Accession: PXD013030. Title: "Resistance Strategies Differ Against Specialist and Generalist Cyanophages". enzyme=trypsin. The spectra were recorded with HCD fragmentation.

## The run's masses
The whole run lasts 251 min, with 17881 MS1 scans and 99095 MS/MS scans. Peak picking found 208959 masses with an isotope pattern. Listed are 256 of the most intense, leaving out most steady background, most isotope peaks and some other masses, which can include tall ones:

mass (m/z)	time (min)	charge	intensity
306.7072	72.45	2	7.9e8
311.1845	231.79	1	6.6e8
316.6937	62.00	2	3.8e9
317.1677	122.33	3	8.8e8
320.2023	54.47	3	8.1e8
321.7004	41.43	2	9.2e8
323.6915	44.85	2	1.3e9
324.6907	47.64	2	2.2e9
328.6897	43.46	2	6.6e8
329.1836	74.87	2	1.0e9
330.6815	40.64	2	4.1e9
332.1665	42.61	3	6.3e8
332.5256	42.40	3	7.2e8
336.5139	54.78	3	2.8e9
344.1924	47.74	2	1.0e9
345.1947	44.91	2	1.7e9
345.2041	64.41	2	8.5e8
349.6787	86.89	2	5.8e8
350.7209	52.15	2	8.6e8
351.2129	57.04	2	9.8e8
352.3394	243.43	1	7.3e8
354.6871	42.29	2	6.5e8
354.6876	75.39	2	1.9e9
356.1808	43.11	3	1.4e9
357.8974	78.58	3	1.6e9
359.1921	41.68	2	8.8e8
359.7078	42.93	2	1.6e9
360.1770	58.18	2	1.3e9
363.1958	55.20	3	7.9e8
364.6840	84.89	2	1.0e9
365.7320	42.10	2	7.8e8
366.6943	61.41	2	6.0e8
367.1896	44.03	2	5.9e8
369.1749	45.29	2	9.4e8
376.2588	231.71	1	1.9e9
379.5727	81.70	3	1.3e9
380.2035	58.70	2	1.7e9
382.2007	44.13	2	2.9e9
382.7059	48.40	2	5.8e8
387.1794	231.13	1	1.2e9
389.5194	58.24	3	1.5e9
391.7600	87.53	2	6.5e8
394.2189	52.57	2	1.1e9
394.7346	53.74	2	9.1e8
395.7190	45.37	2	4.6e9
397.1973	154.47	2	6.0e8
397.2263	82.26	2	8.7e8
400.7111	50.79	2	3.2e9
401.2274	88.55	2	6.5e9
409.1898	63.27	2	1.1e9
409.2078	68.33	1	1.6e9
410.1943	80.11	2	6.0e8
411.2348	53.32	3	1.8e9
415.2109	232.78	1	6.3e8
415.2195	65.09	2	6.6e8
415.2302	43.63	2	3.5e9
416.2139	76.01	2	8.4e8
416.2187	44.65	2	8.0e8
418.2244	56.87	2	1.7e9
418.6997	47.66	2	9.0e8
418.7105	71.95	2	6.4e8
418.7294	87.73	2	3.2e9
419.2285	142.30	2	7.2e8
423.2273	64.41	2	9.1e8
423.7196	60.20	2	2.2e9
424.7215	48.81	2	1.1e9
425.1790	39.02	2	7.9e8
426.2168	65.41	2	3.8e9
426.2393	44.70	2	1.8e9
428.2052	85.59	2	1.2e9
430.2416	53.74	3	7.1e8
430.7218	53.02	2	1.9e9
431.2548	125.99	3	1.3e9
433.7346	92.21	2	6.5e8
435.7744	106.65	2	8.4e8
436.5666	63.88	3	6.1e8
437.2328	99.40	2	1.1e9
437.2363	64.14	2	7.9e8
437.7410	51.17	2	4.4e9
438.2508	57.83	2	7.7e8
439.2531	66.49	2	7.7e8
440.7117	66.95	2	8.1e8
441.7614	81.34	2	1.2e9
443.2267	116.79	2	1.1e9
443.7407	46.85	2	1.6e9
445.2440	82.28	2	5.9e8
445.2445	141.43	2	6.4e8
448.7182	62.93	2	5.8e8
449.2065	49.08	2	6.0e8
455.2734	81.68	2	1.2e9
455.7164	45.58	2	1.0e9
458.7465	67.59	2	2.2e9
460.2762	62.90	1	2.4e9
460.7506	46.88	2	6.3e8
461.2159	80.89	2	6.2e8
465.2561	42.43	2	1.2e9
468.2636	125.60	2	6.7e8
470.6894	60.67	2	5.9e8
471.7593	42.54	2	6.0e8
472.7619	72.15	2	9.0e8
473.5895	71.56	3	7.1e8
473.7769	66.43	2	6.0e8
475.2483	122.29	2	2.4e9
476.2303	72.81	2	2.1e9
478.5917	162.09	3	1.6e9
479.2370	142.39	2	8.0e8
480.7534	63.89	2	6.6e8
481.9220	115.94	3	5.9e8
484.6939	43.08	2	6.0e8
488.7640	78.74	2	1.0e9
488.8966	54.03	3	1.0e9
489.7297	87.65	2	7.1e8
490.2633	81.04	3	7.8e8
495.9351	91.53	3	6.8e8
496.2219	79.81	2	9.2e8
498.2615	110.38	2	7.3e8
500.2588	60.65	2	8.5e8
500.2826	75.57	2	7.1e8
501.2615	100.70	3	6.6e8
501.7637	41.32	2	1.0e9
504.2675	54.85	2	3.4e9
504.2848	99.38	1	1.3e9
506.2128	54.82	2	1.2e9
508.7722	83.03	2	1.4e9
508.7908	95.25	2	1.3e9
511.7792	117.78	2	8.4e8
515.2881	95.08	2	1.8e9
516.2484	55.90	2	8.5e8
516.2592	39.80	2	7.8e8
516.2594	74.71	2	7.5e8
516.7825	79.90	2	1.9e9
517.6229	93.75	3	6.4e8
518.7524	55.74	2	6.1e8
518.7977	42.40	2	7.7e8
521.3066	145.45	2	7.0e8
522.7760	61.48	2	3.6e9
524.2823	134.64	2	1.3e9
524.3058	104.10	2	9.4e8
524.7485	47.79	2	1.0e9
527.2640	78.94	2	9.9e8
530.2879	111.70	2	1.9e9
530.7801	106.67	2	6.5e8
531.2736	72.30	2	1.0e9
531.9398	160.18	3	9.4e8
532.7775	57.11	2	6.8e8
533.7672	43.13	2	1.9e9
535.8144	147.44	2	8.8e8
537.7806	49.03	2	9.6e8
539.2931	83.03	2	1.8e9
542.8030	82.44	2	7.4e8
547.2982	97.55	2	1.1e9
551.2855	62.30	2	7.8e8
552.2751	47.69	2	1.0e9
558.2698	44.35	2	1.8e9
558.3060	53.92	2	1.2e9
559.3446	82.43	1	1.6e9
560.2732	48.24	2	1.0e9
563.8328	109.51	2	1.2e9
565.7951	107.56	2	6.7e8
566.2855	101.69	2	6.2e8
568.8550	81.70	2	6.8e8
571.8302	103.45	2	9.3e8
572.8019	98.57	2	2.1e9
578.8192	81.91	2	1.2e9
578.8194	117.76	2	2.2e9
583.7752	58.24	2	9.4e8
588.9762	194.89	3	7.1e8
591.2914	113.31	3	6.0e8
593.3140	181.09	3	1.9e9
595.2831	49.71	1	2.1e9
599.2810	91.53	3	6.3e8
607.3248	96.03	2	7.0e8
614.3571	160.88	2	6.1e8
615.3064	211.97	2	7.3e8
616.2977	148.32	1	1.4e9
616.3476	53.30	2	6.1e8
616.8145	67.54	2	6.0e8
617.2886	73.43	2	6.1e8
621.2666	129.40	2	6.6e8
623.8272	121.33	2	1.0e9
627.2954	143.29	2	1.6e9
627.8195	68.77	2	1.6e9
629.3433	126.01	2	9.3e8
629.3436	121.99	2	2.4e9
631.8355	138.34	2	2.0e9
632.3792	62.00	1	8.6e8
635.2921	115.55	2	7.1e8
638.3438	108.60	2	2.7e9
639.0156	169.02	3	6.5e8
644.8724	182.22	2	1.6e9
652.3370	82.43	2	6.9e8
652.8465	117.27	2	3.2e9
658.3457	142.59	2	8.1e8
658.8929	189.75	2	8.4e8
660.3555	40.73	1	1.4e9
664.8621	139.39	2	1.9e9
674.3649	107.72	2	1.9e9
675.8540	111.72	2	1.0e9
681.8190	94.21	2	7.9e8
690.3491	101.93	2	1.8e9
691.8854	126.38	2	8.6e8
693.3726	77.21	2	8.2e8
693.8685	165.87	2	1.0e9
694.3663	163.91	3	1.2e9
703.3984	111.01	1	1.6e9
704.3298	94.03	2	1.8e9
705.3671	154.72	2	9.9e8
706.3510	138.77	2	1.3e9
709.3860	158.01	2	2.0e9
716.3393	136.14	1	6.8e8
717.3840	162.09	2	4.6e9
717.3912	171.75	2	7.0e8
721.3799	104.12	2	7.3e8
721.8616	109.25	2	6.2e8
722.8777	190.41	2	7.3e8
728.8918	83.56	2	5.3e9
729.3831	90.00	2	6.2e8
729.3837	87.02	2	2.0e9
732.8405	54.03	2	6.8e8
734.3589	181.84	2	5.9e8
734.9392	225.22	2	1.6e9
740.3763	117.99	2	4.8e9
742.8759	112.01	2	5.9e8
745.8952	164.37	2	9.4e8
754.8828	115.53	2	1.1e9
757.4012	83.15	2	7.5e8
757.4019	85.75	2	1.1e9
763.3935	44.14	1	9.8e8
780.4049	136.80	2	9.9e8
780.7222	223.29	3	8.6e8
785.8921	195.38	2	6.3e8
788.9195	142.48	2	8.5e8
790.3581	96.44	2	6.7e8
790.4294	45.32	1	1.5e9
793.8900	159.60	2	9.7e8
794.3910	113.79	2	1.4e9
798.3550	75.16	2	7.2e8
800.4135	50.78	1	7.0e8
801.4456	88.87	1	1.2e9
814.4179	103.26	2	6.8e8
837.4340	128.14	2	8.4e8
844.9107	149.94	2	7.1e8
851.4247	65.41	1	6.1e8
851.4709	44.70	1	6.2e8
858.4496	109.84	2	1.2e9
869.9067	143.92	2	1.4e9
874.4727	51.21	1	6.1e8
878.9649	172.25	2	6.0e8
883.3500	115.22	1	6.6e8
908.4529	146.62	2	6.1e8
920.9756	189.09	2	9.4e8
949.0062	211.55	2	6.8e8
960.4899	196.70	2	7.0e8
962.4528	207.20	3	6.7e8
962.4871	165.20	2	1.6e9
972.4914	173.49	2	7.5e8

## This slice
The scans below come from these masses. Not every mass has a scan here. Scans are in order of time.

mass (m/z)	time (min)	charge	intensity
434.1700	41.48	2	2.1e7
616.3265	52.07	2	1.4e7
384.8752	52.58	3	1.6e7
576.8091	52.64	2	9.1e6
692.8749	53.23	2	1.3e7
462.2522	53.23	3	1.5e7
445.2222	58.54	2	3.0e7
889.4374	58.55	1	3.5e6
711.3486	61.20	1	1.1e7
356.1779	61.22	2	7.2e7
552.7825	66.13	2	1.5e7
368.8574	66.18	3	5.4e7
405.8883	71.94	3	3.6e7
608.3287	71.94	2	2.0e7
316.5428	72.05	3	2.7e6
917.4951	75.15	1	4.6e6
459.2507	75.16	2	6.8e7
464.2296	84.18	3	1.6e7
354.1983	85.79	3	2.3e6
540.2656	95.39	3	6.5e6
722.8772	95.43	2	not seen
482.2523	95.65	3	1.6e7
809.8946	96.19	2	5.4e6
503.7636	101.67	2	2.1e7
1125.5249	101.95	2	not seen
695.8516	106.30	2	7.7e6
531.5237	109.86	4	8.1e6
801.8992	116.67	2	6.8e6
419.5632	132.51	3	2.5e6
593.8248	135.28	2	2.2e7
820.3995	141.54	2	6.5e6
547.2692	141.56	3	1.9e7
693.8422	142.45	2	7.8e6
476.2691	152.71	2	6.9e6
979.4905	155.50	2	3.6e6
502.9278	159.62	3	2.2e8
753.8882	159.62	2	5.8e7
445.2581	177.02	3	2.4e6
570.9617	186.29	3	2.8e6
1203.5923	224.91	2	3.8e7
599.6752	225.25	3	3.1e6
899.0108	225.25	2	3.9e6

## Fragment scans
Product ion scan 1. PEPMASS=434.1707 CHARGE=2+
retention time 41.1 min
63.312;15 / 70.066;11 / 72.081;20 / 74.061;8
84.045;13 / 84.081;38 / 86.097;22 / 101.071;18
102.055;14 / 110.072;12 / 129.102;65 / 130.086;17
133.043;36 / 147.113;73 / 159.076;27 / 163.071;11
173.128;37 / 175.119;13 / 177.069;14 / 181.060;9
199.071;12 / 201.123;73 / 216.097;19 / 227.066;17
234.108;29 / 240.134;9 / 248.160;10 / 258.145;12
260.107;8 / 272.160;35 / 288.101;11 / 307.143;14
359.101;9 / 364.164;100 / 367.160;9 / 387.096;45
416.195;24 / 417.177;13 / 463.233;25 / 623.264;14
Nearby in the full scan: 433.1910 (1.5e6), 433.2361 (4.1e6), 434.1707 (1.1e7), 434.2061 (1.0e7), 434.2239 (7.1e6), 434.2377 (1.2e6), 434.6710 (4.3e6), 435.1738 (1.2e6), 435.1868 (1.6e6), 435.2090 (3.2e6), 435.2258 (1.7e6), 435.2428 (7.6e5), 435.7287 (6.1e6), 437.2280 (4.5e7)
Marked peaks: {"y3": 364.164, "y1": 147.113, "y1-H2O": 129.102, "b3-H2O": 387.096, "imm. K-NH3": 84.081, "imm. C(cam)": 133.043, "y4": 463.233, "imm. V": 72.081, "b2-H2O": 227.066, "y1-NH3": 130.086, "a1": 102.055, "y5": 623.264, "y2": 307.143, "imm. E-H2O": 84.045}
First choice: EDC(+57.02)VGC(+57.02)K
Match confidence: very high

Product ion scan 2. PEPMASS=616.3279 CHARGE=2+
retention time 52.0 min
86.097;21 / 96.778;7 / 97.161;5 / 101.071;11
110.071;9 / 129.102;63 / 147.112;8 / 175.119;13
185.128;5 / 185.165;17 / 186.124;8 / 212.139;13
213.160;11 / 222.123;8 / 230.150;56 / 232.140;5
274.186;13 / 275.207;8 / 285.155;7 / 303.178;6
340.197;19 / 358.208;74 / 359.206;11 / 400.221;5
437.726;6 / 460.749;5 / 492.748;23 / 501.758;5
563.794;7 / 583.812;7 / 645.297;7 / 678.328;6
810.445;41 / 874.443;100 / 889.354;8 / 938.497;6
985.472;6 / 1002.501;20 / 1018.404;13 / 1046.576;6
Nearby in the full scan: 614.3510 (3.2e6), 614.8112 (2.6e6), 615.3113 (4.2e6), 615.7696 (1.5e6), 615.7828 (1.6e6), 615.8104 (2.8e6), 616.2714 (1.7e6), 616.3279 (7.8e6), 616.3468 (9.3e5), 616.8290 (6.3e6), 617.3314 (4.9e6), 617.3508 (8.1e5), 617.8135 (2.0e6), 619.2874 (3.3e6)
Marked peaks: {"y8": 874.443, "b3": 358.208, "b2": 230.150, "y8-CH4SO": 810.445, "y9-H2O²⁺": 492.748, "y9": 1002.501, "b3-H2O": 340.197, "b2-H2O": 212.139, "y1": 175.119, "imm. Q": 101.071, "y8²⁺": 437.726, "y3": 303.178, "y9-NH3": 985.472, "y6": 678.328, "y9²⁺": 501.758, "y2": 232.140}
First choice: TKQPVEM(+15.99)VAGR
Match confidence: very high

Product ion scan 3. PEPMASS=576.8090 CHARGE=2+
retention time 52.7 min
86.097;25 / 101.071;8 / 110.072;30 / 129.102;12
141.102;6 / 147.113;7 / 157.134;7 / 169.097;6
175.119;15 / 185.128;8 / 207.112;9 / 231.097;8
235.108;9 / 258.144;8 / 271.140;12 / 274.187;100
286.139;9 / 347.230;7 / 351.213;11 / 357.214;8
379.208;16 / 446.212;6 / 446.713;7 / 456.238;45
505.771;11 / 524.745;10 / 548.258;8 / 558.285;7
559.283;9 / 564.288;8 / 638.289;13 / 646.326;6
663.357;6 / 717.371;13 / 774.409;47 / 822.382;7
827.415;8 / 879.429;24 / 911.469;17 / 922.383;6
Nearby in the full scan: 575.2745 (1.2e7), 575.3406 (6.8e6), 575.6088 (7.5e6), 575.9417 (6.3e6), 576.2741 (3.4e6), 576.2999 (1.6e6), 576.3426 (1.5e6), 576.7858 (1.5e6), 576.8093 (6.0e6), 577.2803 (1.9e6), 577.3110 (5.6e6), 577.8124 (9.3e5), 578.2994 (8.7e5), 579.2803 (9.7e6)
Marked peaks: {"y2": 274.187, "y7": 774.409, "y8²⁺": 456.238, "imm. H": 110.072, "b9": 879.429, "y8": 911.469, "b4": 379.208, "y1": 175.119, "y9²⁺": 505.771, "a4": 351.213, "imm. Q": 101.071, "b6": 564.288, "b7-NH3": 646.326, "b7": 663.357}
First choice: AAVHGQVTDVR
Match confidence: very high

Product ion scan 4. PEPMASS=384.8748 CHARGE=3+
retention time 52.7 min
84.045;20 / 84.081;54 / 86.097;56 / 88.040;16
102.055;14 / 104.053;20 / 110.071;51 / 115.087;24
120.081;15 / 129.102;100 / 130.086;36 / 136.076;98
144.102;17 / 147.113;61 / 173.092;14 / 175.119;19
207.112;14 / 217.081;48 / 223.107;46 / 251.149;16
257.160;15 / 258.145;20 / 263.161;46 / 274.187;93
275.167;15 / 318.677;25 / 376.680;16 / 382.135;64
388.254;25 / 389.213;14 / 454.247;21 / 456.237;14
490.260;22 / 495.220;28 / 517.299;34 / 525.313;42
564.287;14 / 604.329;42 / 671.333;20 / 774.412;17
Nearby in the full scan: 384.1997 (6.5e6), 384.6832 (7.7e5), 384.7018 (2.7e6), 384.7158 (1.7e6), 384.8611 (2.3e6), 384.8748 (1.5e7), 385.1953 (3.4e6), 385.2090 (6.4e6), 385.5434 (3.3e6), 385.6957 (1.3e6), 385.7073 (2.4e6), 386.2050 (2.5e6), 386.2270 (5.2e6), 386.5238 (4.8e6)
The same neutral mass as scan 3, in a different charge state and at about the same time. Shared peaks include that scan's b6, y1, y2, y7 and y8²⁺.
Marked peaks: {"y2": 274.187, "imm. H": 110.071, "a2": 115.087, "y4": 490.260, "imm. Q-NH3": 84.045, "y1": 175.119, "y7": 774.412, "imm. D": 88.040, "y2-NH3": 257.160, "y3": 389.213, "b6": 564.287, "y8²⁺": 456.237}
First choice: AAVHGQVTDVR
Match confidence: very high

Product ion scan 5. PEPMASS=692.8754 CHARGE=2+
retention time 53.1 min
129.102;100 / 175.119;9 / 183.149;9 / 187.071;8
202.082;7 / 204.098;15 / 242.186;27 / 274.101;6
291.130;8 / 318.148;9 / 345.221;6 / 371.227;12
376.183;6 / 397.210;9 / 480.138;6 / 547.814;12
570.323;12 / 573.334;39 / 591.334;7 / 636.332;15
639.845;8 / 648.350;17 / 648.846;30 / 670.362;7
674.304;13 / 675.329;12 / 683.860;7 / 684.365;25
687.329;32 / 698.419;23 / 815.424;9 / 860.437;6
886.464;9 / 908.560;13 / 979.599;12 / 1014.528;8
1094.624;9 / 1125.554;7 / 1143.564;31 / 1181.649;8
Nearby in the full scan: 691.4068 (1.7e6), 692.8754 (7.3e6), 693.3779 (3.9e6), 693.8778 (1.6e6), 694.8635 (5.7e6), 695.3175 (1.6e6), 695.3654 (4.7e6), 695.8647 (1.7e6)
Marked peaks: {"y7": 687.329, "y11": 1143.564, "b2": 242.186, "prec-NH3²⁺": 684.365, "b6": 698.419, "b12²⁺": 648.350, "y12²⁺": 636.332, "y2": 204.098, "b8": 908.560, "b5": 570.323, "b9": 979.599, "b10²⁺": 547.814, "b3": 371.227, "PIAD internal": 397.210, "b10": 1094.624, "y8": 815.424, "y9": 886.464, "b11": 1181.649, "b12-NH3²⁺": 639.845, "y2-NH3": 187.071, "y3": 291.130, "y10": 1014.528, "b11²⁺": 591.334, "y11-H2O": 1125.554, "SN internal": 202.082, "y3-NH3": 274.101}
First choice: IKEQAKPIADSNA
Match confidence: very high

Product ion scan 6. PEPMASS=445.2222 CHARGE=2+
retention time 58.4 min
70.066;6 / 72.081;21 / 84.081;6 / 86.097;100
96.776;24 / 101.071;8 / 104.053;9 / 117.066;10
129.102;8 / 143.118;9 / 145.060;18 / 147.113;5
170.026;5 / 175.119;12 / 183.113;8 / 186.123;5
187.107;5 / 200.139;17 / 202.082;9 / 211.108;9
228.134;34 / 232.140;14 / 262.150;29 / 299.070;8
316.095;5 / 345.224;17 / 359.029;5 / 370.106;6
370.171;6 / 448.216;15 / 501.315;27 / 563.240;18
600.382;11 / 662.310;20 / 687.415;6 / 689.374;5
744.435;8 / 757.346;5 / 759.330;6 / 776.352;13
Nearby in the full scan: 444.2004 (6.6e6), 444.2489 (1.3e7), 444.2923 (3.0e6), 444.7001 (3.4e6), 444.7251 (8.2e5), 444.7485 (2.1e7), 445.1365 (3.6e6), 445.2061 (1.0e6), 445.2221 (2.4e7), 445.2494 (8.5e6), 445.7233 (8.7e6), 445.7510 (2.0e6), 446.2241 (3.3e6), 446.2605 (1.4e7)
Marked peaks: {"imm. L/I": 86.097, "b2": 228.134, "y2": 262.150, "imm. V": 72.081, "y6": 662.310, "y5": 563.240, "a2": 200.139, "y4": 448.216, "y7": 776.352, "y1": 175.119, "b2-NH3": 211.108, "y7-NH3": 759.330}
First choice: INVDADSR
Match confidence: very high

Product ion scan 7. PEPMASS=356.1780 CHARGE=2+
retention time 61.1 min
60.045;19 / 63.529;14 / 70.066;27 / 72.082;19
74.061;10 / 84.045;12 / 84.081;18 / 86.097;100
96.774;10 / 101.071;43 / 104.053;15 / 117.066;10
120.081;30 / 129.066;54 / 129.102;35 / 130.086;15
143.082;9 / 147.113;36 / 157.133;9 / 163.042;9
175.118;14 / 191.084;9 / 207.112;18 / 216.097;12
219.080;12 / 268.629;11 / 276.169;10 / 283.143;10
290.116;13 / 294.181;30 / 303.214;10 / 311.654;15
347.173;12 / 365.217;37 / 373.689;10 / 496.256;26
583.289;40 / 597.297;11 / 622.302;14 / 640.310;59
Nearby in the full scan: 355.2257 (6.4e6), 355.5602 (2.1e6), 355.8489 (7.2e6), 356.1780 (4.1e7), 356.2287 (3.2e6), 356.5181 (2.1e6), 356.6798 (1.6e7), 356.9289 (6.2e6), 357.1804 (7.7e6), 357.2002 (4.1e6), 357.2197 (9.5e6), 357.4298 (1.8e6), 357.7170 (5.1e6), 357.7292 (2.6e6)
Marked peaks: {"y6": 640.310, "b2": 129.066, "a2": 101.071, "y5": 583.289, "y3": 365.217, "y1": 147.113, "y1-H2O": 129.102, "y2": 294.181, "imm. F": 120.081, "y4": 496.256, "imm. S": 60.045, "imm. K-NH3": 84.081, "y6-H2O²⁺": 311.654, "y1-NH3": 130.086, "imm. M": 104.053, "y6-H2O": 622.302, "SMA internal": 290.116, "SM internal": 219.080, "prec-H2O²⁺": 347.173, "b3": 216.097, "y2-H2O": 276.169, "y5-H2O²⁺": 283.143, "SM-CO internal": 191.084}
First choice: AGSMAFK
Match confidence: very high

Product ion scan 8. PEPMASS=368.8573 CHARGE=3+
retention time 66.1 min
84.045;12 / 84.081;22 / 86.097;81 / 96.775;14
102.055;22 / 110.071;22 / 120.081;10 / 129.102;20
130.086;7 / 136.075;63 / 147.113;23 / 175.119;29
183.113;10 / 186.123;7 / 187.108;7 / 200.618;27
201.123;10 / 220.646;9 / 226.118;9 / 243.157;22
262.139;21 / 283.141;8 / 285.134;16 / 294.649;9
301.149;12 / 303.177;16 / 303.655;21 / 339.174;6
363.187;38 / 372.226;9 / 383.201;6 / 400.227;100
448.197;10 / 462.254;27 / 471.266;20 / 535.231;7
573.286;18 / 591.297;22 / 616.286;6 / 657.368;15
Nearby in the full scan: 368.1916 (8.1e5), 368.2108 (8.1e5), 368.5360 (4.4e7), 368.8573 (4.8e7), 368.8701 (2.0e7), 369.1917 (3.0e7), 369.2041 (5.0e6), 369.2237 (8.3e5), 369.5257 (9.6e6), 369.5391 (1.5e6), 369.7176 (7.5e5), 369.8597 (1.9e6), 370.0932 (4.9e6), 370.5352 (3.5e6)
Marked peaks: {"y3": 400.227, "imm. Y": 136.075, "y1": 175.119, "y3²⁺": 200.618, "imm. H": 110.071, "y4": 471.266, "FH internal": 285.134, "y2": 303.177, "y6": 657.368, "imm. Q-NH3": 84.045, "b3": 448.197, "imm. F": 120.081, "PQ internal": 226.118, "a2": 283.141, "SV internal": 187.108, "b4": 535.231, "y3-NH3": 383.201, "b5-H2O": 616.286}
First choice: YFHSVAPQR
Match confidence: very high

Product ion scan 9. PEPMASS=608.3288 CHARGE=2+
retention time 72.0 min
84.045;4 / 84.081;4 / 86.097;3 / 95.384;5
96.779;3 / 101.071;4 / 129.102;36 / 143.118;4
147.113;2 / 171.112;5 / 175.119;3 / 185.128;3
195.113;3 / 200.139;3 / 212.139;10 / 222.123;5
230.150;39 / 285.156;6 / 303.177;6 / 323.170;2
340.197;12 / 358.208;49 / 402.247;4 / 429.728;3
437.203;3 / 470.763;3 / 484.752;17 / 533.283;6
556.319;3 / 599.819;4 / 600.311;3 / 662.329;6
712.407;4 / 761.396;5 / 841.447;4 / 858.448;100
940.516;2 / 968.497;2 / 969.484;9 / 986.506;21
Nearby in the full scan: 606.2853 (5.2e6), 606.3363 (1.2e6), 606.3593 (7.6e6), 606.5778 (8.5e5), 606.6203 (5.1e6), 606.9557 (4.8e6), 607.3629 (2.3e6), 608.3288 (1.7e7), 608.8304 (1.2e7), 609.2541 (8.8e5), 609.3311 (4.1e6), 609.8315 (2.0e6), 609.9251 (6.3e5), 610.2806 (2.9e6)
Relative to scan 2, the neutral mass is about 16.00 Da lighter. Recurring here: scan 2's b2, b3, y1 and y3. Shifted by that mass, divided by the ion's charge: scan 2's y6 to 662.329, y8 to 858.448, y8²⁺ to 429.728, y9 to 986.506.
Marked peaks: {"y8": 858.448, "b3": 358.208, "b2": 230.150, "y9": 986.506, "y9-H2O²⁺": 484.752, "b3-H2O": 340.197, "b2-H2O": 212.139, "y9-NH3": 969.484, "y3": 303.177, "y5": 533.283, "y6": 662.329, "VA internal": 171.112, "y7": 761.396, "imm. K-NH3": 84.081, "imm. E-H2O": 84.045, "VA-CO internal": 143.118, "y4": 402.247, "prec-NH3²⁺": 599.819, "imm. Q": 101.071, "y1": 175.119, "y8²⁺": 429.728, "y9-H2O": 968.497}
First choice: TKQPVEMVAGR
Match confidence: very high

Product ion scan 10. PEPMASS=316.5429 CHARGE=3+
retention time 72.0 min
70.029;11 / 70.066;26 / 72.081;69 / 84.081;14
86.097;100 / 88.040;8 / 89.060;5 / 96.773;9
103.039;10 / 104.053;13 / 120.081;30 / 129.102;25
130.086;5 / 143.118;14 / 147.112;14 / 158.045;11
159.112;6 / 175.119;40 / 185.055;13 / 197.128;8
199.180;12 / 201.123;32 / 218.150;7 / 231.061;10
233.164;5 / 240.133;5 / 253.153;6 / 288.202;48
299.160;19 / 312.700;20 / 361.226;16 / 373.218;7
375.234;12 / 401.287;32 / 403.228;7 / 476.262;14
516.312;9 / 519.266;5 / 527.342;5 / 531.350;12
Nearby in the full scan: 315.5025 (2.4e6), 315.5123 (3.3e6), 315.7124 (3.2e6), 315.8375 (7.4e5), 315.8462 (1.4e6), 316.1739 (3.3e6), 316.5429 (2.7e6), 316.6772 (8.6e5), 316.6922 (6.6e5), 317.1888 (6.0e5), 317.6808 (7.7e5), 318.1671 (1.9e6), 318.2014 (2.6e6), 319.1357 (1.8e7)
Marked peaks: {"imm. L/I": 86.097, "imm. V": 72.081, "y1": 175.119, "imm. P": 70.066, "y5²⁺": 312.700, "y6²⁺": 361.226, "a2": 199.180, "PV internal": 197.128, "y4": 527.342}
First choice: ILPPPVRR
Match confidence: moderate

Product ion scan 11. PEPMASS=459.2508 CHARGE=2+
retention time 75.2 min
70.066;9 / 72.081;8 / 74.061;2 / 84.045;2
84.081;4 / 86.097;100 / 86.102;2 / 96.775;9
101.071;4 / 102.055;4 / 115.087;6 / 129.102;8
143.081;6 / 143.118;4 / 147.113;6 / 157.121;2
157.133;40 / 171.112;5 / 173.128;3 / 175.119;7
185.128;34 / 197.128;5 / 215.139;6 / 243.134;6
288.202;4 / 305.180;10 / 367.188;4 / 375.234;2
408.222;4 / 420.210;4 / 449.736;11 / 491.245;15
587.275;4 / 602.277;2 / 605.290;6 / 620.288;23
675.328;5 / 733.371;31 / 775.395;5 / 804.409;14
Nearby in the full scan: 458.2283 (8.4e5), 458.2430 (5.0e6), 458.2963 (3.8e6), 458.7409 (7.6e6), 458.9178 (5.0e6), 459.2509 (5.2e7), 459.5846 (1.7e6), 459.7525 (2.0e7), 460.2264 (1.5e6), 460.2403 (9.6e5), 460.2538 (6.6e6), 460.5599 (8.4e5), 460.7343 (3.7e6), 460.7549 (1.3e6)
Marked peaks: {"imm. L/I": 86.097, "a2": 157.133, "b2": 185.128, "y7": 733.371, "y6": 620.288, "y5": 491.245, "y8": 804.409, "y3": 305.180, "y1-H2O": 129.102, "LE internal": 243.134, "y1": 147.113, "LE-CO internal": 215.139, "imm. E": 102.055, "y4": 420.210, "imm. K-NH3": 84.081, "y7²⁺": 367.188, "imm. E-H2O": 84.045, "y6-H2O": 602.277}
First choice: LALEADSAK
Match confidence: very high

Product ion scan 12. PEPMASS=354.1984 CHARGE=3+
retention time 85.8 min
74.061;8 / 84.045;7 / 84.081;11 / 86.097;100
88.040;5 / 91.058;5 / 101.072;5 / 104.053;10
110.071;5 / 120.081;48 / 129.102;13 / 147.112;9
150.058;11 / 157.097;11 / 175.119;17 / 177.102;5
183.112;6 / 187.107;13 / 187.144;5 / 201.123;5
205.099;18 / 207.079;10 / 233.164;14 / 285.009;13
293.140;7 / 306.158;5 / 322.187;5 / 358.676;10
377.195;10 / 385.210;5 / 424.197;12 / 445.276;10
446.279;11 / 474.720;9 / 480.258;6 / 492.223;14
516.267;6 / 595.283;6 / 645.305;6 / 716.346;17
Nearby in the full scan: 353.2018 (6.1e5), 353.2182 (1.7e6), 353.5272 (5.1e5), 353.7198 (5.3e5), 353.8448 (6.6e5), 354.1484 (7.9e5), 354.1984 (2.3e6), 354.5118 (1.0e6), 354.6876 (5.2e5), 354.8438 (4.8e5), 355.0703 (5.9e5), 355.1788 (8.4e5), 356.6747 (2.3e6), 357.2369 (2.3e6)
Marked peaks: {"imm. L/I": 86.097, "y1": 175.119, "y4": 492.223, "imm. K-NH3": 84.081, "imm. M": 104.053, "y3": 377.195, "imm. E-H2O": 84.045, "y2": 306.158, "imm. D": 88.040}
First choice: VKEVLDAMR
Match confidence: very high

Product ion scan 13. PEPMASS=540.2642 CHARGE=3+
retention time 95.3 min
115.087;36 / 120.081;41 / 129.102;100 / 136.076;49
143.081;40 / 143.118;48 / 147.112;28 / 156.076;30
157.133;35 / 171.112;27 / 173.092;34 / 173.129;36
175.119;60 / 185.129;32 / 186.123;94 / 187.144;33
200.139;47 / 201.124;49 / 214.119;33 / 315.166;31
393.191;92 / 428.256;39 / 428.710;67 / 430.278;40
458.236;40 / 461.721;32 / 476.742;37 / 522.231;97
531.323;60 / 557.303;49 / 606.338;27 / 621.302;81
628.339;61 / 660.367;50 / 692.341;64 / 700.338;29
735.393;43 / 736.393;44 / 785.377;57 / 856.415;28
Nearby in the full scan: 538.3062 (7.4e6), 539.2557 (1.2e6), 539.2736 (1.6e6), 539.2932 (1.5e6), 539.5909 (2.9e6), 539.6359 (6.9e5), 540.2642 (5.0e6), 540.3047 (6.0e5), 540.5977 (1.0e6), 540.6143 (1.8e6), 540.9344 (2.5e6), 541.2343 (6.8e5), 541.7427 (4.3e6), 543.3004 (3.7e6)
Marked peaks: {"y4": 522.231, "y3": 393.191, "y5": 621.302, "b8²⁺": 428.710, "y6": 692.341, "y6-CH4SO": 628.339, "y1": 175.119, "b7": 785.377, "y5-CH4SO": 557.303, "a2": 143.118, "y4-CH4SO": 458.236, "AAA internal": 214.119, "b8": 856.415, "b2": 171.112}
First choice: GLK(+57.02)NEADAAAVEAM(+15.99)R
Match confidence: very low
Alternative assignments: GLKNE(+57.02)ADAAAVEAM(+15.99)R - very low; GLKNEAD(+57.02)AAAVEAM(+15.99)R - very low; (+57.02)-GLKNEADAAAVEAM(+15.99)R - very low
Too few site-determining ions to place the modification firmly.

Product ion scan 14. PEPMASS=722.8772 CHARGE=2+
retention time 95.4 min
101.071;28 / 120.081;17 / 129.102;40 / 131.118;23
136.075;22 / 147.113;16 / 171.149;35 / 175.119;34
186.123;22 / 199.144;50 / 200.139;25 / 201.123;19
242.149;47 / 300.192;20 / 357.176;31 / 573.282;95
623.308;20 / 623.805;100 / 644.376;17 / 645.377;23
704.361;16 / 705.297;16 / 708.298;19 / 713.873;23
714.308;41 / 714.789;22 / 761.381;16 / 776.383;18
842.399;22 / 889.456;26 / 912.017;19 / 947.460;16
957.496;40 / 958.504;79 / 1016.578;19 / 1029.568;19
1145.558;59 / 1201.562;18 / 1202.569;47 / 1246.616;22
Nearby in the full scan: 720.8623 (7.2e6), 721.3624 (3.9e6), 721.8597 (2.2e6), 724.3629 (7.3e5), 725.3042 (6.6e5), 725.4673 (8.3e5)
Marked peaks: {"y10²⁺": 623.805, "y9²⁺": 573.282, "y9": 1145.558, "b2": 199.144, "a2": 171.149, "y1": 175.119, "prec-H2O²⁺": 713.873, "y10": 1246.616, "b3": 300.192, "y7": 947.460, "y6": 761.381}
First choice: VVTPTWKEEAER
Match confidence: moderate

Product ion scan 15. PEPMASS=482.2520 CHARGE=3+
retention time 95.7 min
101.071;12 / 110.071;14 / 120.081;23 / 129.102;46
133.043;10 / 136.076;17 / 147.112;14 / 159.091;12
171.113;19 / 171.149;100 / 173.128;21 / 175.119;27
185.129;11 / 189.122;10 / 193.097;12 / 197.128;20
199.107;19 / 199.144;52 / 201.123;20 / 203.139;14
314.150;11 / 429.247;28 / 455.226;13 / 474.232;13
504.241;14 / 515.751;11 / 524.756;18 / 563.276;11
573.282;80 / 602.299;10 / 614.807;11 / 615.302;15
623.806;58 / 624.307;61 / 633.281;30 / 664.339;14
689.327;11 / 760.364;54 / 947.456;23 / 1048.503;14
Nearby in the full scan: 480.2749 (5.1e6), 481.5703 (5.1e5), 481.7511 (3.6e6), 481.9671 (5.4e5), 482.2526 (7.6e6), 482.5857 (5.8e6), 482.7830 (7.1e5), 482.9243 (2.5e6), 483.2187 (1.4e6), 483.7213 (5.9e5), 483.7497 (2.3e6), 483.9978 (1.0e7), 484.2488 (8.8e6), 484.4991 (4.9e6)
Marked peaks: {"a2": 171.149, "y9²⁺": 573.282, "y10²⁺ isotope": 624.307, "y10²⁺": 623.806, "b2": 199.144, "y5": 633.281, "y1": 175.119, "y7": 947.456, "VT-CO internal": 173.128, "VT internal": 201.123, "TP internal": 199.107, "TP-CO internal": 171.113, "y8²⁺": 524.756, "y11-H2O²⁺": 664.339, "y8": 1048.503, "y4": 504.241, "y7²⁺": 474.232, "imm. W": 159.091, "y8-H2O²⁺": 515.751}
First choice: VVTPTWKEEAER
Match confidence: very high

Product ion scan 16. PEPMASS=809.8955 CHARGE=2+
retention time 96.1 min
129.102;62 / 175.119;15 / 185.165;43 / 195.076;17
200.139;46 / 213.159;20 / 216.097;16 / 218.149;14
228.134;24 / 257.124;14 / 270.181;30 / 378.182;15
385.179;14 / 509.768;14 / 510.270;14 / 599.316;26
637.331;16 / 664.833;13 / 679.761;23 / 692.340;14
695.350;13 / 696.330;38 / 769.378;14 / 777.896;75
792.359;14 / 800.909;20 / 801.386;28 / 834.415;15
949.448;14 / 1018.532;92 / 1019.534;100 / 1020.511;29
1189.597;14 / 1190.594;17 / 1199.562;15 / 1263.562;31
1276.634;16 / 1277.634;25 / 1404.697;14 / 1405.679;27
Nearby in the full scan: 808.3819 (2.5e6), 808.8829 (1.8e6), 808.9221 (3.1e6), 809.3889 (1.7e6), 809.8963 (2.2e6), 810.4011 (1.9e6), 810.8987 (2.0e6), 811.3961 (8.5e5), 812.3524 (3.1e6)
Marked peaks: {"prec-CH4SO²⁺": 777.896, "a2": 200.139, "y13²⁺": 696.330, "y12": 1263.562, "prec-NH3²⁺": 801.386, "b5": 599.316, "b2": 228.134, "y8": 834.415, "y12-CH4SO": 1199.562, "y1": 175.119, "y9": 949.448, "y6": 692.340}
First choice: (+57.02)-GLKNEADAAAVEAM(+15.99)R
Match confidence: low

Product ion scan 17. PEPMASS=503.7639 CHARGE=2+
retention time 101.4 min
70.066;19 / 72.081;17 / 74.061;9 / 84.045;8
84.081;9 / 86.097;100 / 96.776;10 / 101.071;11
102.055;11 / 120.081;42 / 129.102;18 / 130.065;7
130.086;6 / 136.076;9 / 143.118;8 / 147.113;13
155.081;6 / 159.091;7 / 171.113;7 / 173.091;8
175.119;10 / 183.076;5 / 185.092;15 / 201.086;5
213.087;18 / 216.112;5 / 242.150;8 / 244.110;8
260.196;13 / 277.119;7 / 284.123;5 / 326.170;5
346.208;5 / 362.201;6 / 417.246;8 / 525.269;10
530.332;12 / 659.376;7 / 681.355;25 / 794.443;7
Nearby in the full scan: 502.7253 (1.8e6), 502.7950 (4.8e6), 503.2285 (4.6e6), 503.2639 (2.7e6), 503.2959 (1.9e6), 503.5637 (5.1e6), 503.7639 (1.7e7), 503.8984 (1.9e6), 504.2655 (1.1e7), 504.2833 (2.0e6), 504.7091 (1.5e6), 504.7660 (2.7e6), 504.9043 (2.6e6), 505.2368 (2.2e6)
Marked peaks: {"imm. L/I": 86.097, "y7": 681.355, "imm. P": 70.066, "y1-H2O": 129.102, "b2": 213.087, "imm. V": 72.081, "a2": 185.092, "y1": 147.113, "y5": 525.269, "imm. K-NH3": 84.081, "imm. Y": 136.076, "LG-CO internal": 143.118, "y8": 794.443, "LG internal": 171.113, "y1-NH3": 130.086, "y4": 362.201, "b3": 326.170}
First choice: DPLGVYGASK
Match confidence: very high

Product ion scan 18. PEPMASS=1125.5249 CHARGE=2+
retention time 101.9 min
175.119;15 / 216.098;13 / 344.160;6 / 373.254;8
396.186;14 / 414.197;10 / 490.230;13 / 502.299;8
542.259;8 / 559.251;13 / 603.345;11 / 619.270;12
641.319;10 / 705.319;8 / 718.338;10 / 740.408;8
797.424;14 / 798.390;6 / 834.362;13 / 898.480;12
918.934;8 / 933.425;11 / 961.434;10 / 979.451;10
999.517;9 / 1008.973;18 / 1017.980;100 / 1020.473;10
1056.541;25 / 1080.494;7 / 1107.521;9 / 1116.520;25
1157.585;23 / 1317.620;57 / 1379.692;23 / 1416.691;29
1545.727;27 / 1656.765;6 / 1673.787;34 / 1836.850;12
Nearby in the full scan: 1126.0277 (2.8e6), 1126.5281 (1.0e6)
Marked peaks: {"y18²⁺": 1017.980, "y12": 1317.620, "y15": 1673.787, "y13": 1416.691, "y14": 1545.727, "y10": 1056.541, "prec-H2O²⁺": 1116.520, "y11": 1157.585, "y18-H2O²⁺": 1008.973, "y1": 175.119, "b4-H2O": 396.186, "y7": 797.424, "b5-H2O": 559.251, "b2": 216.098, "PTYQ internal": 490.230, "b7": 834.362, "y8": 898.480, "PTYQE internal": 619.270, "y16": 1836.850, "y5": 603.345, "b8": 933.425, "PTYQEV internal": 718.338, "b4": 414.197, "y9": 999.517, "y16²⁺": 918.934, "b6": 705.319, "y6": 740.408, "y3": 373.254, "y4": 502.299, "y15-NH3": 1656.765}
First choice: TNPTYQEVC(+57.02)TGTTGHTEVVR
Match confidence: very high

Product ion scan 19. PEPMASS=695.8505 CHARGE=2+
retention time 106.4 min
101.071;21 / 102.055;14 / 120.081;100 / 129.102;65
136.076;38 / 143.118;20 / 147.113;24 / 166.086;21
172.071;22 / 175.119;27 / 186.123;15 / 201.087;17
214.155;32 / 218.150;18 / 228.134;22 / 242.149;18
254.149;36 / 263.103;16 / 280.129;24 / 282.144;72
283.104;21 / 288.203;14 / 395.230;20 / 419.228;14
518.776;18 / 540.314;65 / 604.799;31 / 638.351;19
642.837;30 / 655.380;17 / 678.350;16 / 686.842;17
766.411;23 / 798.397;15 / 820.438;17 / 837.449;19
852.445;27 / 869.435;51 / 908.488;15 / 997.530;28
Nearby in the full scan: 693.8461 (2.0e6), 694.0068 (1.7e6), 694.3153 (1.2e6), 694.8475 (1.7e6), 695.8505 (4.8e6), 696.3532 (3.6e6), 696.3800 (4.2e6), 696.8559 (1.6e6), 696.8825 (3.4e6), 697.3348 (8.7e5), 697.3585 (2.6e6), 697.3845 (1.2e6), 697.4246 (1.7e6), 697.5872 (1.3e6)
Marked peaks: {"imm. F": 120.081, "a2": 214.155, "b11-NH3²⁺": 604.799, "y2": 280.129, "b6-NH3": 766.411, "y1": 166.086, "a1": 101.071, "b5-NH3": 638.351, "b7-NH3": 837.449, "b9-H2O²⁺": 518.776, "b2": 242.149, "b5": 655.380, "prec-H2O²⁺": 686.842, "y2-NH3": 263.103, "b8-NH3": 908.488, "b7-NH3²⁺": 419.228, "imm. E": 102.055}
First choice: QIEK(+57.02)VQAAEGNF
Match confidence: very low
Alternative assignments: QIE(+57.02)KVQAAEGNF - very low
Too few site-determining ions to place the modification firmly.

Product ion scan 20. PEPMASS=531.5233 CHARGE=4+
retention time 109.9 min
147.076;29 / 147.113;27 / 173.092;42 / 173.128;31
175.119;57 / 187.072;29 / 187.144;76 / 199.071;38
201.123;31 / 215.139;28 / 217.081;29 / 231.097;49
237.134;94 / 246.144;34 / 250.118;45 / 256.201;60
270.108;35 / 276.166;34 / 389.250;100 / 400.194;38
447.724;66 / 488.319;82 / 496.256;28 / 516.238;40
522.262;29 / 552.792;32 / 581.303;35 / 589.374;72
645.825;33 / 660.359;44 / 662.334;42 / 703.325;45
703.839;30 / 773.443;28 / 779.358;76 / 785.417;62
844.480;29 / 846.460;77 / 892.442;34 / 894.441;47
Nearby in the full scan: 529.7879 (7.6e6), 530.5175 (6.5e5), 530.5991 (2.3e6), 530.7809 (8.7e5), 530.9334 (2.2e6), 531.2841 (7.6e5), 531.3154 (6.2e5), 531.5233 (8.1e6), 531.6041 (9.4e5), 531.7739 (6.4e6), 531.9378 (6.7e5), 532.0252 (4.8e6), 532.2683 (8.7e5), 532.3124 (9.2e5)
Marked peaks: {"y3": 389.250, "y4": 488.319, "b10²⁺": 447.724, "y1": 175.119, "b10": 894.441, "b13²⁺": 581.303, "y2": 276.166, "b14²⁺": 645.825, "b12²⁺": 552.792, "b11²⁺": 496.256}
First choice: KGDTAGVHGAPLGEDETVLTR
Match confidence: very high

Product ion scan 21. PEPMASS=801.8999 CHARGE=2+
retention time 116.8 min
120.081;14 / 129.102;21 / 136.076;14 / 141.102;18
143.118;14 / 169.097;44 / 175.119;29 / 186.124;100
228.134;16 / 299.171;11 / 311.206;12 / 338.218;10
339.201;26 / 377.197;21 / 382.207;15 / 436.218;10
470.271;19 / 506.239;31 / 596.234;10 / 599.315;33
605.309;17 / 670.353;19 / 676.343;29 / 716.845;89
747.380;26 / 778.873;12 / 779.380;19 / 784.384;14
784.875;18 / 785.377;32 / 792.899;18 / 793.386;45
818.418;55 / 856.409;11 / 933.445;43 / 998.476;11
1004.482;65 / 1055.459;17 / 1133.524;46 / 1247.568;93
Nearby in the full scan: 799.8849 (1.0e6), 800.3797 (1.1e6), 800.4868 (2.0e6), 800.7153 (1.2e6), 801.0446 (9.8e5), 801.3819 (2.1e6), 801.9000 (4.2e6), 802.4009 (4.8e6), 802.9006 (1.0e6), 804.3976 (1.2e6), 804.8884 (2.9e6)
Marked peaks: {"y12": 1247.568, "y13²⁺": 716.845, "y10": 1004.482, "y8": 818.418, "y11": 1133.524, "prec-NH3²⁺": 793.386, "y9": 933.445, "b5": 599.315, "b7": 785.377, "y4": 506.239, "y6": 676.343, "y1": 175.119, "b3-NH3": 339.201, "y7": 747.380, "y3": 377.197, "b4": 470.271, "b6": 670.353, "prec-H2O²⁺": 792.899, "y5": 605.309, "a2": 143.118, "b8": 856.409, "b3-H2O": 338.218}
First choice: GLK(+57.02)NEADAAAVEAMR
Match confidence: low
Alternative assignments: (+57.02)-GLKNEADAAAVEAMR - very low
Too few site-determining ions to place the modification firmly.

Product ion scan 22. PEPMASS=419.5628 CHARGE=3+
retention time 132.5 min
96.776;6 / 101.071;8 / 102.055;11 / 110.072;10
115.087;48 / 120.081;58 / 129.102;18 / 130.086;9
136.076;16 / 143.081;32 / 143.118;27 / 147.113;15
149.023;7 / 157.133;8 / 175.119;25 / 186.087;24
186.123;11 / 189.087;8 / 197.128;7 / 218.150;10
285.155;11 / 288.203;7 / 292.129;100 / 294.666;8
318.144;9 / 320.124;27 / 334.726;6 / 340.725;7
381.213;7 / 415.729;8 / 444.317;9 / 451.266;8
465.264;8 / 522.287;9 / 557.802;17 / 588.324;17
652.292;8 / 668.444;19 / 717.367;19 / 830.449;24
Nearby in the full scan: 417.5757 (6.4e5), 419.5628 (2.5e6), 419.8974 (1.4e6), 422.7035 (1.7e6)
Marked peaks: {"y1": 175.119, "y7": 830.449, "a2": 186.123, "y9²⁺": 522.287, "y7²⁺": 415.729, "y8²⁺": 465.264, "y2": 288.203}
First choice: NVNVSAPTWLR
Match confidence: moderate

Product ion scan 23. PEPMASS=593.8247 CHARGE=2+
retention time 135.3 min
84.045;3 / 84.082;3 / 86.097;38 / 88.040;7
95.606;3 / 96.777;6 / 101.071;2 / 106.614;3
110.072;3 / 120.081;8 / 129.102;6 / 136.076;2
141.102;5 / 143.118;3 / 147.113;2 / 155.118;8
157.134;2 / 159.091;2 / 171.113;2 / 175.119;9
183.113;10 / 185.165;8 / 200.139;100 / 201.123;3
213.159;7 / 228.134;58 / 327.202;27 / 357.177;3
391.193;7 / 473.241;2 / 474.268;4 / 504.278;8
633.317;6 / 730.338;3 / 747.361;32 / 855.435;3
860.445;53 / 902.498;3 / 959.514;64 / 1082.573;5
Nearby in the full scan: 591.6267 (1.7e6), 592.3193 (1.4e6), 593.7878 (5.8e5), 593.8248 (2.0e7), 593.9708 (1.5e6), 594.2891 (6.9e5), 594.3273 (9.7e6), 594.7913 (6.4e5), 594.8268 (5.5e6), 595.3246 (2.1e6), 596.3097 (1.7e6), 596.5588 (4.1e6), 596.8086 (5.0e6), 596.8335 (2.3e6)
Marked peaks: {"a2": 200.139, "y8": 959.514, "b2": 228.134, "y7": 860.445, "imm. L/I": 86.097, "y6": 747.361, "b3": 327.202, "IS-H2O internal": 183.113, "y1": 175.119, "IV-CO internal": 185.165, "y4": 504.278, "y3": 391.193, "IV internal": 213.159, "y5": 633.317, "IS internal": 201.123, "imm. E-H2O": 84.045, "y6-NH3": 730.338, "LNE internal": 357.177}
First choice: NIVLNEISER
Match confidence: very high

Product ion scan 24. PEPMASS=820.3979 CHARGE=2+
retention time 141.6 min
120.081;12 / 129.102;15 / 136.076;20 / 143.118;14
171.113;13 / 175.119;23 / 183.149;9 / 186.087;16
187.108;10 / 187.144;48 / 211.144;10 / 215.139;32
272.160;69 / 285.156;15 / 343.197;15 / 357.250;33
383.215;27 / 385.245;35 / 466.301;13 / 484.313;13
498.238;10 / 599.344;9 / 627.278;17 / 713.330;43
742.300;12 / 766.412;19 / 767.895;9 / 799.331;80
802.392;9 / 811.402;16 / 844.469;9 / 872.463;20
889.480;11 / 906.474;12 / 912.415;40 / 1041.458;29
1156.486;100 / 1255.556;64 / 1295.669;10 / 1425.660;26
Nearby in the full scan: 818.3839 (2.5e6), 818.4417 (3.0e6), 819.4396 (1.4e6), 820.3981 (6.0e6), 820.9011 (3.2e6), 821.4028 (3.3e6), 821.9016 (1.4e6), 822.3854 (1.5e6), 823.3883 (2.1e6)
Marked peaks: {"y10": 1156.486, "y7": 799.331, "b3": 272.160, "y11": 1255.556, "a2": 187.144, "y13²⁺": 713.330, "y8": 912.415, "b4": 385.245, "a4": 357.250, "b2": 215.139, "y9": 1041.458, "y3": 383.215, "y13": 1425.660, "y1": 175.119, "y5": 627.278, "prec-H2O²⁺": 811.402, "LG-CO internal": 143.118, "b5": 484.313, "LG internal": 171.113, "b5-H2O": 466.301, "y4": 498.238, "b6": 599.344}
First choice: TLGLVDELGDEDHAR
Match confidence: very high

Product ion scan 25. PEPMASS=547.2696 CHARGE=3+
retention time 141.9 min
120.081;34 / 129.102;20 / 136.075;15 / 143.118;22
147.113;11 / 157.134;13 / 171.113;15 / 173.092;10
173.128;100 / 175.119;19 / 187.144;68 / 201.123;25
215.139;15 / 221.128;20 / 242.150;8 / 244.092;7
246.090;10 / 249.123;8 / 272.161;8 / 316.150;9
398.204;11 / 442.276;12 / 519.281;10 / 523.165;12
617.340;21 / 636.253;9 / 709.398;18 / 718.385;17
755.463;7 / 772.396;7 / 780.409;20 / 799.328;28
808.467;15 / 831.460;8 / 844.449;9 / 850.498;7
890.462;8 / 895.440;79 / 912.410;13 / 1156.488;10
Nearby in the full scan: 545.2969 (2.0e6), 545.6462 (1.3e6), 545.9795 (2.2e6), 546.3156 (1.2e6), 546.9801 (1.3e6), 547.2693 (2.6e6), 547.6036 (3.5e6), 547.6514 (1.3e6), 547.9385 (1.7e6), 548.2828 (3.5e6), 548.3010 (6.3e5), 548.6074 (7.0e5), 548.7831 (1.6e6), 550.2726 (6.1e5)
The same neutral mass as scan 24, in a different charge state and at about the same time. Shared peaks include scan 24's b2, b3, y1, y7, y8 and y10.
Marked peaks: {"a2": 187.144, "y7": 799.328, "y1": 175.119, "b2": 215.139, "y8": 912.410, "y10": 1156.488, "b3": 272.161}
First choice: TLGLVDELGDEDHAR
Match confidence: high
Probable co-eluting peptide: SIDKVIVIDQSPIGR, 3+, precursor 547.32. Ions: b2 201.123, b3 316.150, y4 442.276, b7 755.463, y7 772.396

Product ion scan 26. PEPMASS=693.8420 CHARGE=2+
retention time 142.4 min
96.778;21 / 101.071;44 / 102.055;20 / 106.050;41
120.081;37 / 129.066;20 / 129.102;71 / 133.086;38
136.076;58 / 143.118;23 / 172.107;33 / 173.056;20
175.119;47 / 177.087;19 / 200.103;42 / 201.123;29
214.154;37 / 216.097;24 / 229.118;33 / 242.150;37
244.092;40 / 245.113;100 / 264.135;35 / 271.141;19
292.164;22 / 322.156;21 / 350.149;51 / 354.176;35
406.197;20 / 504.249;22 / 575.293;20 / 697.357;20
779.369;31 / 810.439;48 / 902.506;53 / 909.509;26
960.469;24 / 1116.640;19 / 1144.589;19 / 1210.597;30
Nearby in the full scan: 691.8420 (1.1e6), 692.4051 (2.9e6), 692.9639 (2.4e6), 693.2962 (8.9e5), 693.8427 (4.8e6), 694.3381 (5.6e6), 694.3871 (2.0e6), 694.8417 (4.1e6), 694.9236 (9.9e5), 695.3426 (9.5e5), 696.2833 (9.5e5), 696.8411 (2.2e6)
Marked peaks: {"imm. Y": 136.076, "b6": 810.439, "y1": 106.050, "DGA internal": 244.092, "b10": 1210.597, "b7": 909.509, "y3-H2O": 216.097, "b2": 292.164, "IEY internal": 406.197, "b5": 697.357, "imm. E": 102.055, "y2": 177.087}
First choice: YKIEYIVEDGAS
Match confidence: very high

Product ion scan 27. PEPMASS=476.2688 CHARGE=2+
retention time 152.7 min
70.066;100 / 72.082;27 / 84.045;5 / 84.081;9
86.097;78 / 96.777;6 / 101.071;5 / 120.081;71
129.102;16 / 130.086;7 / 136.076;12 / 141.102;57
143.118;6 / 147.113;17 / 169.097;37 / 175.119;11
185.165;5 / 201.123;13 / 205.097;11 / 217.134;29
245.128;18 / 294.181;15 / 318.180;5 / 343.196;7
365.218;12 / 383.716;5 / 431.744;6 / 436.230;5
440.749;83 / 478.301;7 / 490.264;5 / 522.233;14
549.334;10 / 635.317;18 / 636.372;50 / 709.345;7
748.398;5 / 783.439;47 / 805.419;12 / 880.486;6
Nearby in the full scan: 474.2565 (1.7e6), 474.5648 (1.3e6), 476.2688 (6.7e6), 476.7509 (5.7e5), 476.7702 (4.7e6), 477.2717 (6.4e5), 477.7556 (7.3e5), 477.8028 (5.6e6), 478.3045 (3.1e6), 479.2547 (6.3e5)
Marked peaks: {"imm. P": 70.066, "y8²⁺": 440.749, "imm. L/I": 86.097, "imm. F": 120.081, "a2": 141.102, "y6": 636.372, "y7": 783.439, "b2": 169.097, "PF-CO internal": 217.134, "PF internal": 245.128, "y1": 147.113, "y1-H2O": 129.102, "y2": 294.181, "b8": 805.419, "y3": 365.218, "y5": 549.334, "imm. K-NH3": 84.081, "y1-NH3": 130.086, "SALA internal": 343.196, "y4": 478.301, "y8": 880.486, "y8-H2O²⁺": 431.744}
First choice: APFSALAFK
Match confidence: very high

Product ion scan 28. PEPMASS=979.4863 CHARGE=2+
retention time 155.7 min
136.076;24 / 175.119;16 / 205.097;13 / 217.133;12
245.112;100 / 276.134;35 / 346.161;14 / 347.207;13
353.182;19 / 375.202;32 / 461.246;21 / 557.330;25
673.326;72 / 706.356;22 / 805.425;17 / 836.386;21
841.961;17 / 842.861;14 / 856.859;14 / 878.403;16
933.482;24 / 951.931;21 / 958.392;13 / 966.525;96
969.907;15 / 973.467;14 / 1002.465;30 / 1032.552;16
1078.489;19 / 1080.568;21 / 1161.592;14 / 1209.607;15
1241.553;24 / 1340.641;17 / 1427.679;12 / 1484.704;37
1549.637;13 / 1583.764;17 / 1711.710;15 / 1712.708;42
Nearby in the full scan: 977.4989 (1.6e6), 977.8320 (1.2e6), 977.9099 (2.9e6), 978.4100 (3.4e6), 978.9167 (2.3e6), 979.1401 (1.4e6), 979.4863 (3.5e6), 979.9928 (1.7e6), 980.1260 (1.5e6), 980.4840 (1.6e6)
Marked peaks: {"y9": 966.525, "y14": 1484.704, "b3": 276.134, "b4": 375.202, "y5": 557.330, "y10": 1080.568, "y15": 1583.764, "y12": 1340.641, "b9": 878.403, "y11": 1209.607, "a4": 347.207, "b2": 205.097, "y13": 1427.679}
First choice: GFAVVGSMENPPTNPEAIK
Match confidence: very high

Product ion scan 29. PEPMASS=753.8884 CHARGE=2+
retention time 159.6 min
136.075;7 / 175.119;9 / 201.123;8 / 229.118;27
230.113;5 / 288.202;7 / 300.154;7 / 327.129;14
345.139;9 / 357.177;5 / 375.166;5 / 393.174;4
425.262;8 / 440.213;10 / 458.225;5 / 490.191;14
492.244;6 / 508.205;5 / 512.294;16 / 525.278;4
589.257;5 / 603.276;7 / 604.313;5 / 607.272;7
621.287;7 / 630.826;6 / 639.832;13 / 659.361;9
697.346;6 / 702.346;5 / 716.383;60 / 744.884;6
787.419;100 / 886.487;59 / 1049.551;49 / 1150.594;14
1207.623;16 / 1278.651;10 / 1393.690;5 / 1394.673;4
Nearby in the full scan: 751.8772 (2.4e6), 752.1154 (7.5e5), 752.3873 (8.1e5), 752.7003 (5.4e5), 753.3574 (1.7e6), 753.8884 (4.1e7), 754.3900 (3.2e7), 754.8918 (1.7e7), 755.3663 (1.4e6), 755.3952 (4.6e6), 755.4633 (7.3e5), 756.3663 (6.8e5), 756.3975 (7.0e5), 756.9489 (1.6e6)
Marked peaks: {"y7": 787.419, "y6": 716.383, "y8": 886.487, "y9": 1049.551, "b2": 229.118, "y4": 512.294, "y11": 1207.623, "y10": 1150.594, "y12²⁺": 639.832, "y12": 1278.651, "b5-H2O": 440.213, "y5": 659.361, "y1": 175.119, "DAGT internal": 345.139, "a2": 201.123, "y3": 425.262, "imm. Y": 136.075, "b6-H2O": 603.276, "b6": 621.287, "y2": 288.202, "b3": 300.154, "y13²⁺": 697.346, "prec-H2O²⁺": 744.884, "y12-H2O²⁺": 630.826, "AGT internal": 230.113, "y11²⁺": 604.313, "b4": 357.177, "y13": 1393.690, "b5": 458.225, "b7-H2O": 702.346, "AGTY internal": 393.174, "y9²⁺": 525.278}
First choice: IDAGTYVAGFSHLR
Match confidence: very high

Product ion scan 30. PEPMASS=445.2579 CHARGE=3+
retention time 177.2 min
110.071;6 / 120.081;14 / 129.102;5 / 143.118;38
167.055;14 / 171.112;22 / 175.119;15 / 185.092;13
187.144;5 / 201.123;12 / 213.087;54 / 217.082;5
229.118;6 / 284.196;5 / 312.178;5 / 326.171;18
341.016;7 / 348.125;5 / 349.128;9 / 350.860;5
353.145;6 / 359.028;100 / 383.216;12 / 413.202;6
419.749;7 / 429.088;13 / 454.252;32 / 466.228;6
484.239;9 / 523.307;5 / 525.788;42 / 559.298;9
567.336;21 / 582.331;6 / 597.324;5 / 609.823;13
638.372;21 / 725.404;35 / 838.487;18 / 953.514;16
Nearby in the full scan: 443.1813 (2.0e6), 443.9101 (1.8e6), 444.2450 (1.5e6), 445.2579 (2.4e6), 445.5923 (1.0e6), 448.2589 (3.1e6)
Marked peaks: {"PD internal": 213.087, "y10²⁺": 525.788, "a2": 143.118, "y7": 725.404, "y4": 454.252, "b2": 171.112, "y5": 567.336, "y6": 638.372, "IPD internal": 326.171, "y8": 838.487, "y9": 953.514, "y1": 175.119, "PD-CO internal": 185.092, "LS internal": 201.123, "y3": 383.216, "PDLSA internal": 484.239, "y8²⁺": 419.749, "PDLS internal": 413.202, "y11²⁺": 582.331, "imm. H": 110.071, "DL internal": 229.118, "y2": 312.178, "y10³⁺": 350.860, "PDLSAI internal": 597.324, "b3": 284.196}
First choice: GLIPDLSAIAAHR
Match confidence: very high

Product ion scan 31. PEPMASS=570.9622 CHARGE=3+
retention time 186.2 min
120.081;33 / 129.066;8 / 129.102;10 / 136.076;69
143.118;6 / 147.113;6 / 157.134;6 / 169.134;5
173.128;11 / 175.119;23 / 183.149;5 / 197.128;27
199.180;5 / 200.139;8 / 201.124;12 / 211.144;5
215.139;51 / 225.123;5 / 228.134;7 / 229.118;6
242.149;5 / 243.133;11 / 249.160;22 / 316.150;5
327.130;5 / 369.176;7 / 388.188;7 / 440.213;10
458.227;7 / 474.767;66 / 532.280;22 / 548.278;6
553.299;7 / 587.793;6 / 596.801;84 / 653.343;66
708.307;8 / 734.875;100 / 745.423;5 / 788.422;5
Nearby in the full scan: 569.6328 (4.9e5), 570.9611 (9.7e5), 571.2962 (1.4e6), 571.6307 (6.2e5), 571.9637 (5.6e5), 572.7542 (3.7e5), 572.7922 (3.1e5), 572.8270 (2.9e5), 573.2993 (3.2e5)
Marked peaks: {"y11²⁺": 734.875, "y9²⁺": 596.801, "imm. Y": 136.076, "y7²⁺": 474.767, "y10²⁺": 653.343, "a2": 215.139, "imm. F": 120.081, "y1": 175.119, "y8²⁺": 532.280, "DL-CO internal": 201.124, "b2": 243.133, "b3-H2O": 388.188, "DL internal": 229.118, "y9-H2O²⁺": 587.793, "b2-H2O": 225.123}
First choice: EIYIEDLREEFVR
Match confidence: very high

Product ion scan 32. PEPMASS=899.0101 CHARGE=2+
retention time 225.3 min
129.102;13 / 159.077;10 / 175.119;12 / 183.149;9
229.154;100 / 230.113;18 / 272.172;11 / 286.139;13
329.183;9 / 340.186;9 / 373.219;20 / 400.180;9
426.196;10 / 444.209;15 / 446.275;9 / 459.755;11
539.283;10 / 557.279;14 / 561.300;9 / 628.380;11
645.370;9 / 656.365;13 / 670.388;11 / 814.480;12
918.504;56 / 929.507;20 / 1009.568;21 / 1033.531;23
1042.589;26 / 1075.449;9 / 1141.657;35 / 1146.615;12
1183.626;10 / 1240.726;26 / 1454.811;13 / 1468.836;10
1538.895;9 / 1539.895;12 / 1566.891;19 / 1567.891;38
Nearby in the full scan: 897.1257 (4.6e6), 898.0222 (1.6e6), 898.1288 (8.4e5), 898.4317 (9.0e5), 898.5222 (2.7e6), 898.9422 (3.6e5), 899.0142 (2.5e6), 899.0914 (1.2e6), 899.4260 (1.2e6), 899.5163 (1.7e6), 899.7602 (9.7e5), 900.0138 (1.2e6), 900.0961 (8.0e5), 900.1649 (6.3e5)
Marked peaks: {"y11": 1141.657, "y10": 1042.589, "y12": 1240.726, "y9": 929.507, "y3": 373.219, "b3": 230.113, "b5": 444.209, "b7": 656.365, "AVD internal": 286.139, "y1": 175.119, "y8": 814.480, "y2": 272.172, "y6": 628.380, "b5-H2O": 426.196, "b2": 159.077, "y14": 1468.836, "b6-H2O": 539.283, "b4": 329.183}
First choice: SAAVDIVVIDSVAALTPR
Match confidence: very high

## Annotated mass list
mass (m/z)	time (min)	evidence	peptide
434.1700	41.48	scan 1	EDC(+57.02)VGC(+57.02)K
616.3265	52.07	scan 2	TKQPVEM(+15.99)VAGR
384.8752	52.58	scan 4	AAVHGQVTDVR
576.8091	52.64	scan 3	AAVHGQVTDVR
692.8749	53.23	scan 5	IKEQAKPIADSNA
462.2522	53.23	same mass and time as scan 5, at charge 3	IKEQAKPIADSNA
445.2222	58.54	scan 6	INVDADSR
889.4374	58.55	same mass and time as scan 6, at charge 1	INVDADSR
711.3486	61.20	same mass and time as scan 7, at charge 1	AGSMAFK
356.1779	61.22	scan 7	AGSMAFK
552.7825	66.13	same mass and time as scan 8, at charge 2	YFHSVAPQR
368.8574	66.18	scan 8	YFHSVAPQR
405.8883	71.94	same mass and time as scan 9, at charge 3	TKQPVEMVAGR
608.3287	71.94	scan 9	TKQPVEMVAGR
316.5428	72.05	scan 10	ILPPPVRR (uncertain)
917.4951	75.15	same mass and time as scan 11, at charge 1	LALEADSAK
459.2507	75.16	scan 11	LALEADSAK
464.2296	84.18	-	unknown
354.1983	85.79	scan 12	VKEVLDAMR
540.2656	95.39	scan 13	GLK(+57.02)NEADAAAVEAM(+15.99)R (only a guess)
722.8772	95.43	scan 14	VVTPTWKEEAER (uncertain)
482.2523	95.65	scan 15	VVTPTWKEEAER
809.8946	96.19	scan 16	(+57.02)-GLKNEADAAAVEAM(+15.99)R (only a guess)
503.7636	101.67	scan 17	DPLGVYGASK
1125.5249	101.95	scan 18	TNPTYQEVC(+57.02)TGTTGHTEVVR
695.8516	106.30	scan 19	QIEK(+57.02)VQAAEGNF (only a guess)
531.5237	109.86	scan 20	KGDTAGVHGAPLGEDETVLTR
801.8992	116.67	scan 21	GLK(+57.02)NEADAAAVEAMR (only a guess)
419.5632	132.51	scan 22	NVNVSAPTWLR (uncertain)
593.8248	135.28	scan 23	NIVLNEISER
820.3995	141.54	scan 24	TLGLVDELGDEDHAR
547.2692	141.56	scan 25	TLGLVDELGDEDHAR
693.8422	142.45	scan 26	YKIEYIVEDGAS
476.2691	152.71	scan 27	APFSALAFK
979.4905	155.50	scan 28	GFAVVGSMENPPTNPEAIK
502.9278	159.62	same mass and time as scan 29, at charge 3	IDAGTYVAGFSHLR
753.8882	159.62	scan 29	IDAGTYVAGFSHLR
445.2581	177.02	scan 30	GLIPDLSAIAAHR
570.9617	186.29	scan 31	EIYIEDLREEFVR
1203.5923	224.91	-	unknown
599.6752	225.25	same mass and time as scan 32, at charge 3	SAAVDIVVIDSVAALTPR
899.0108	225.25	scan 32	SAAVDIVVIDSVAALTPR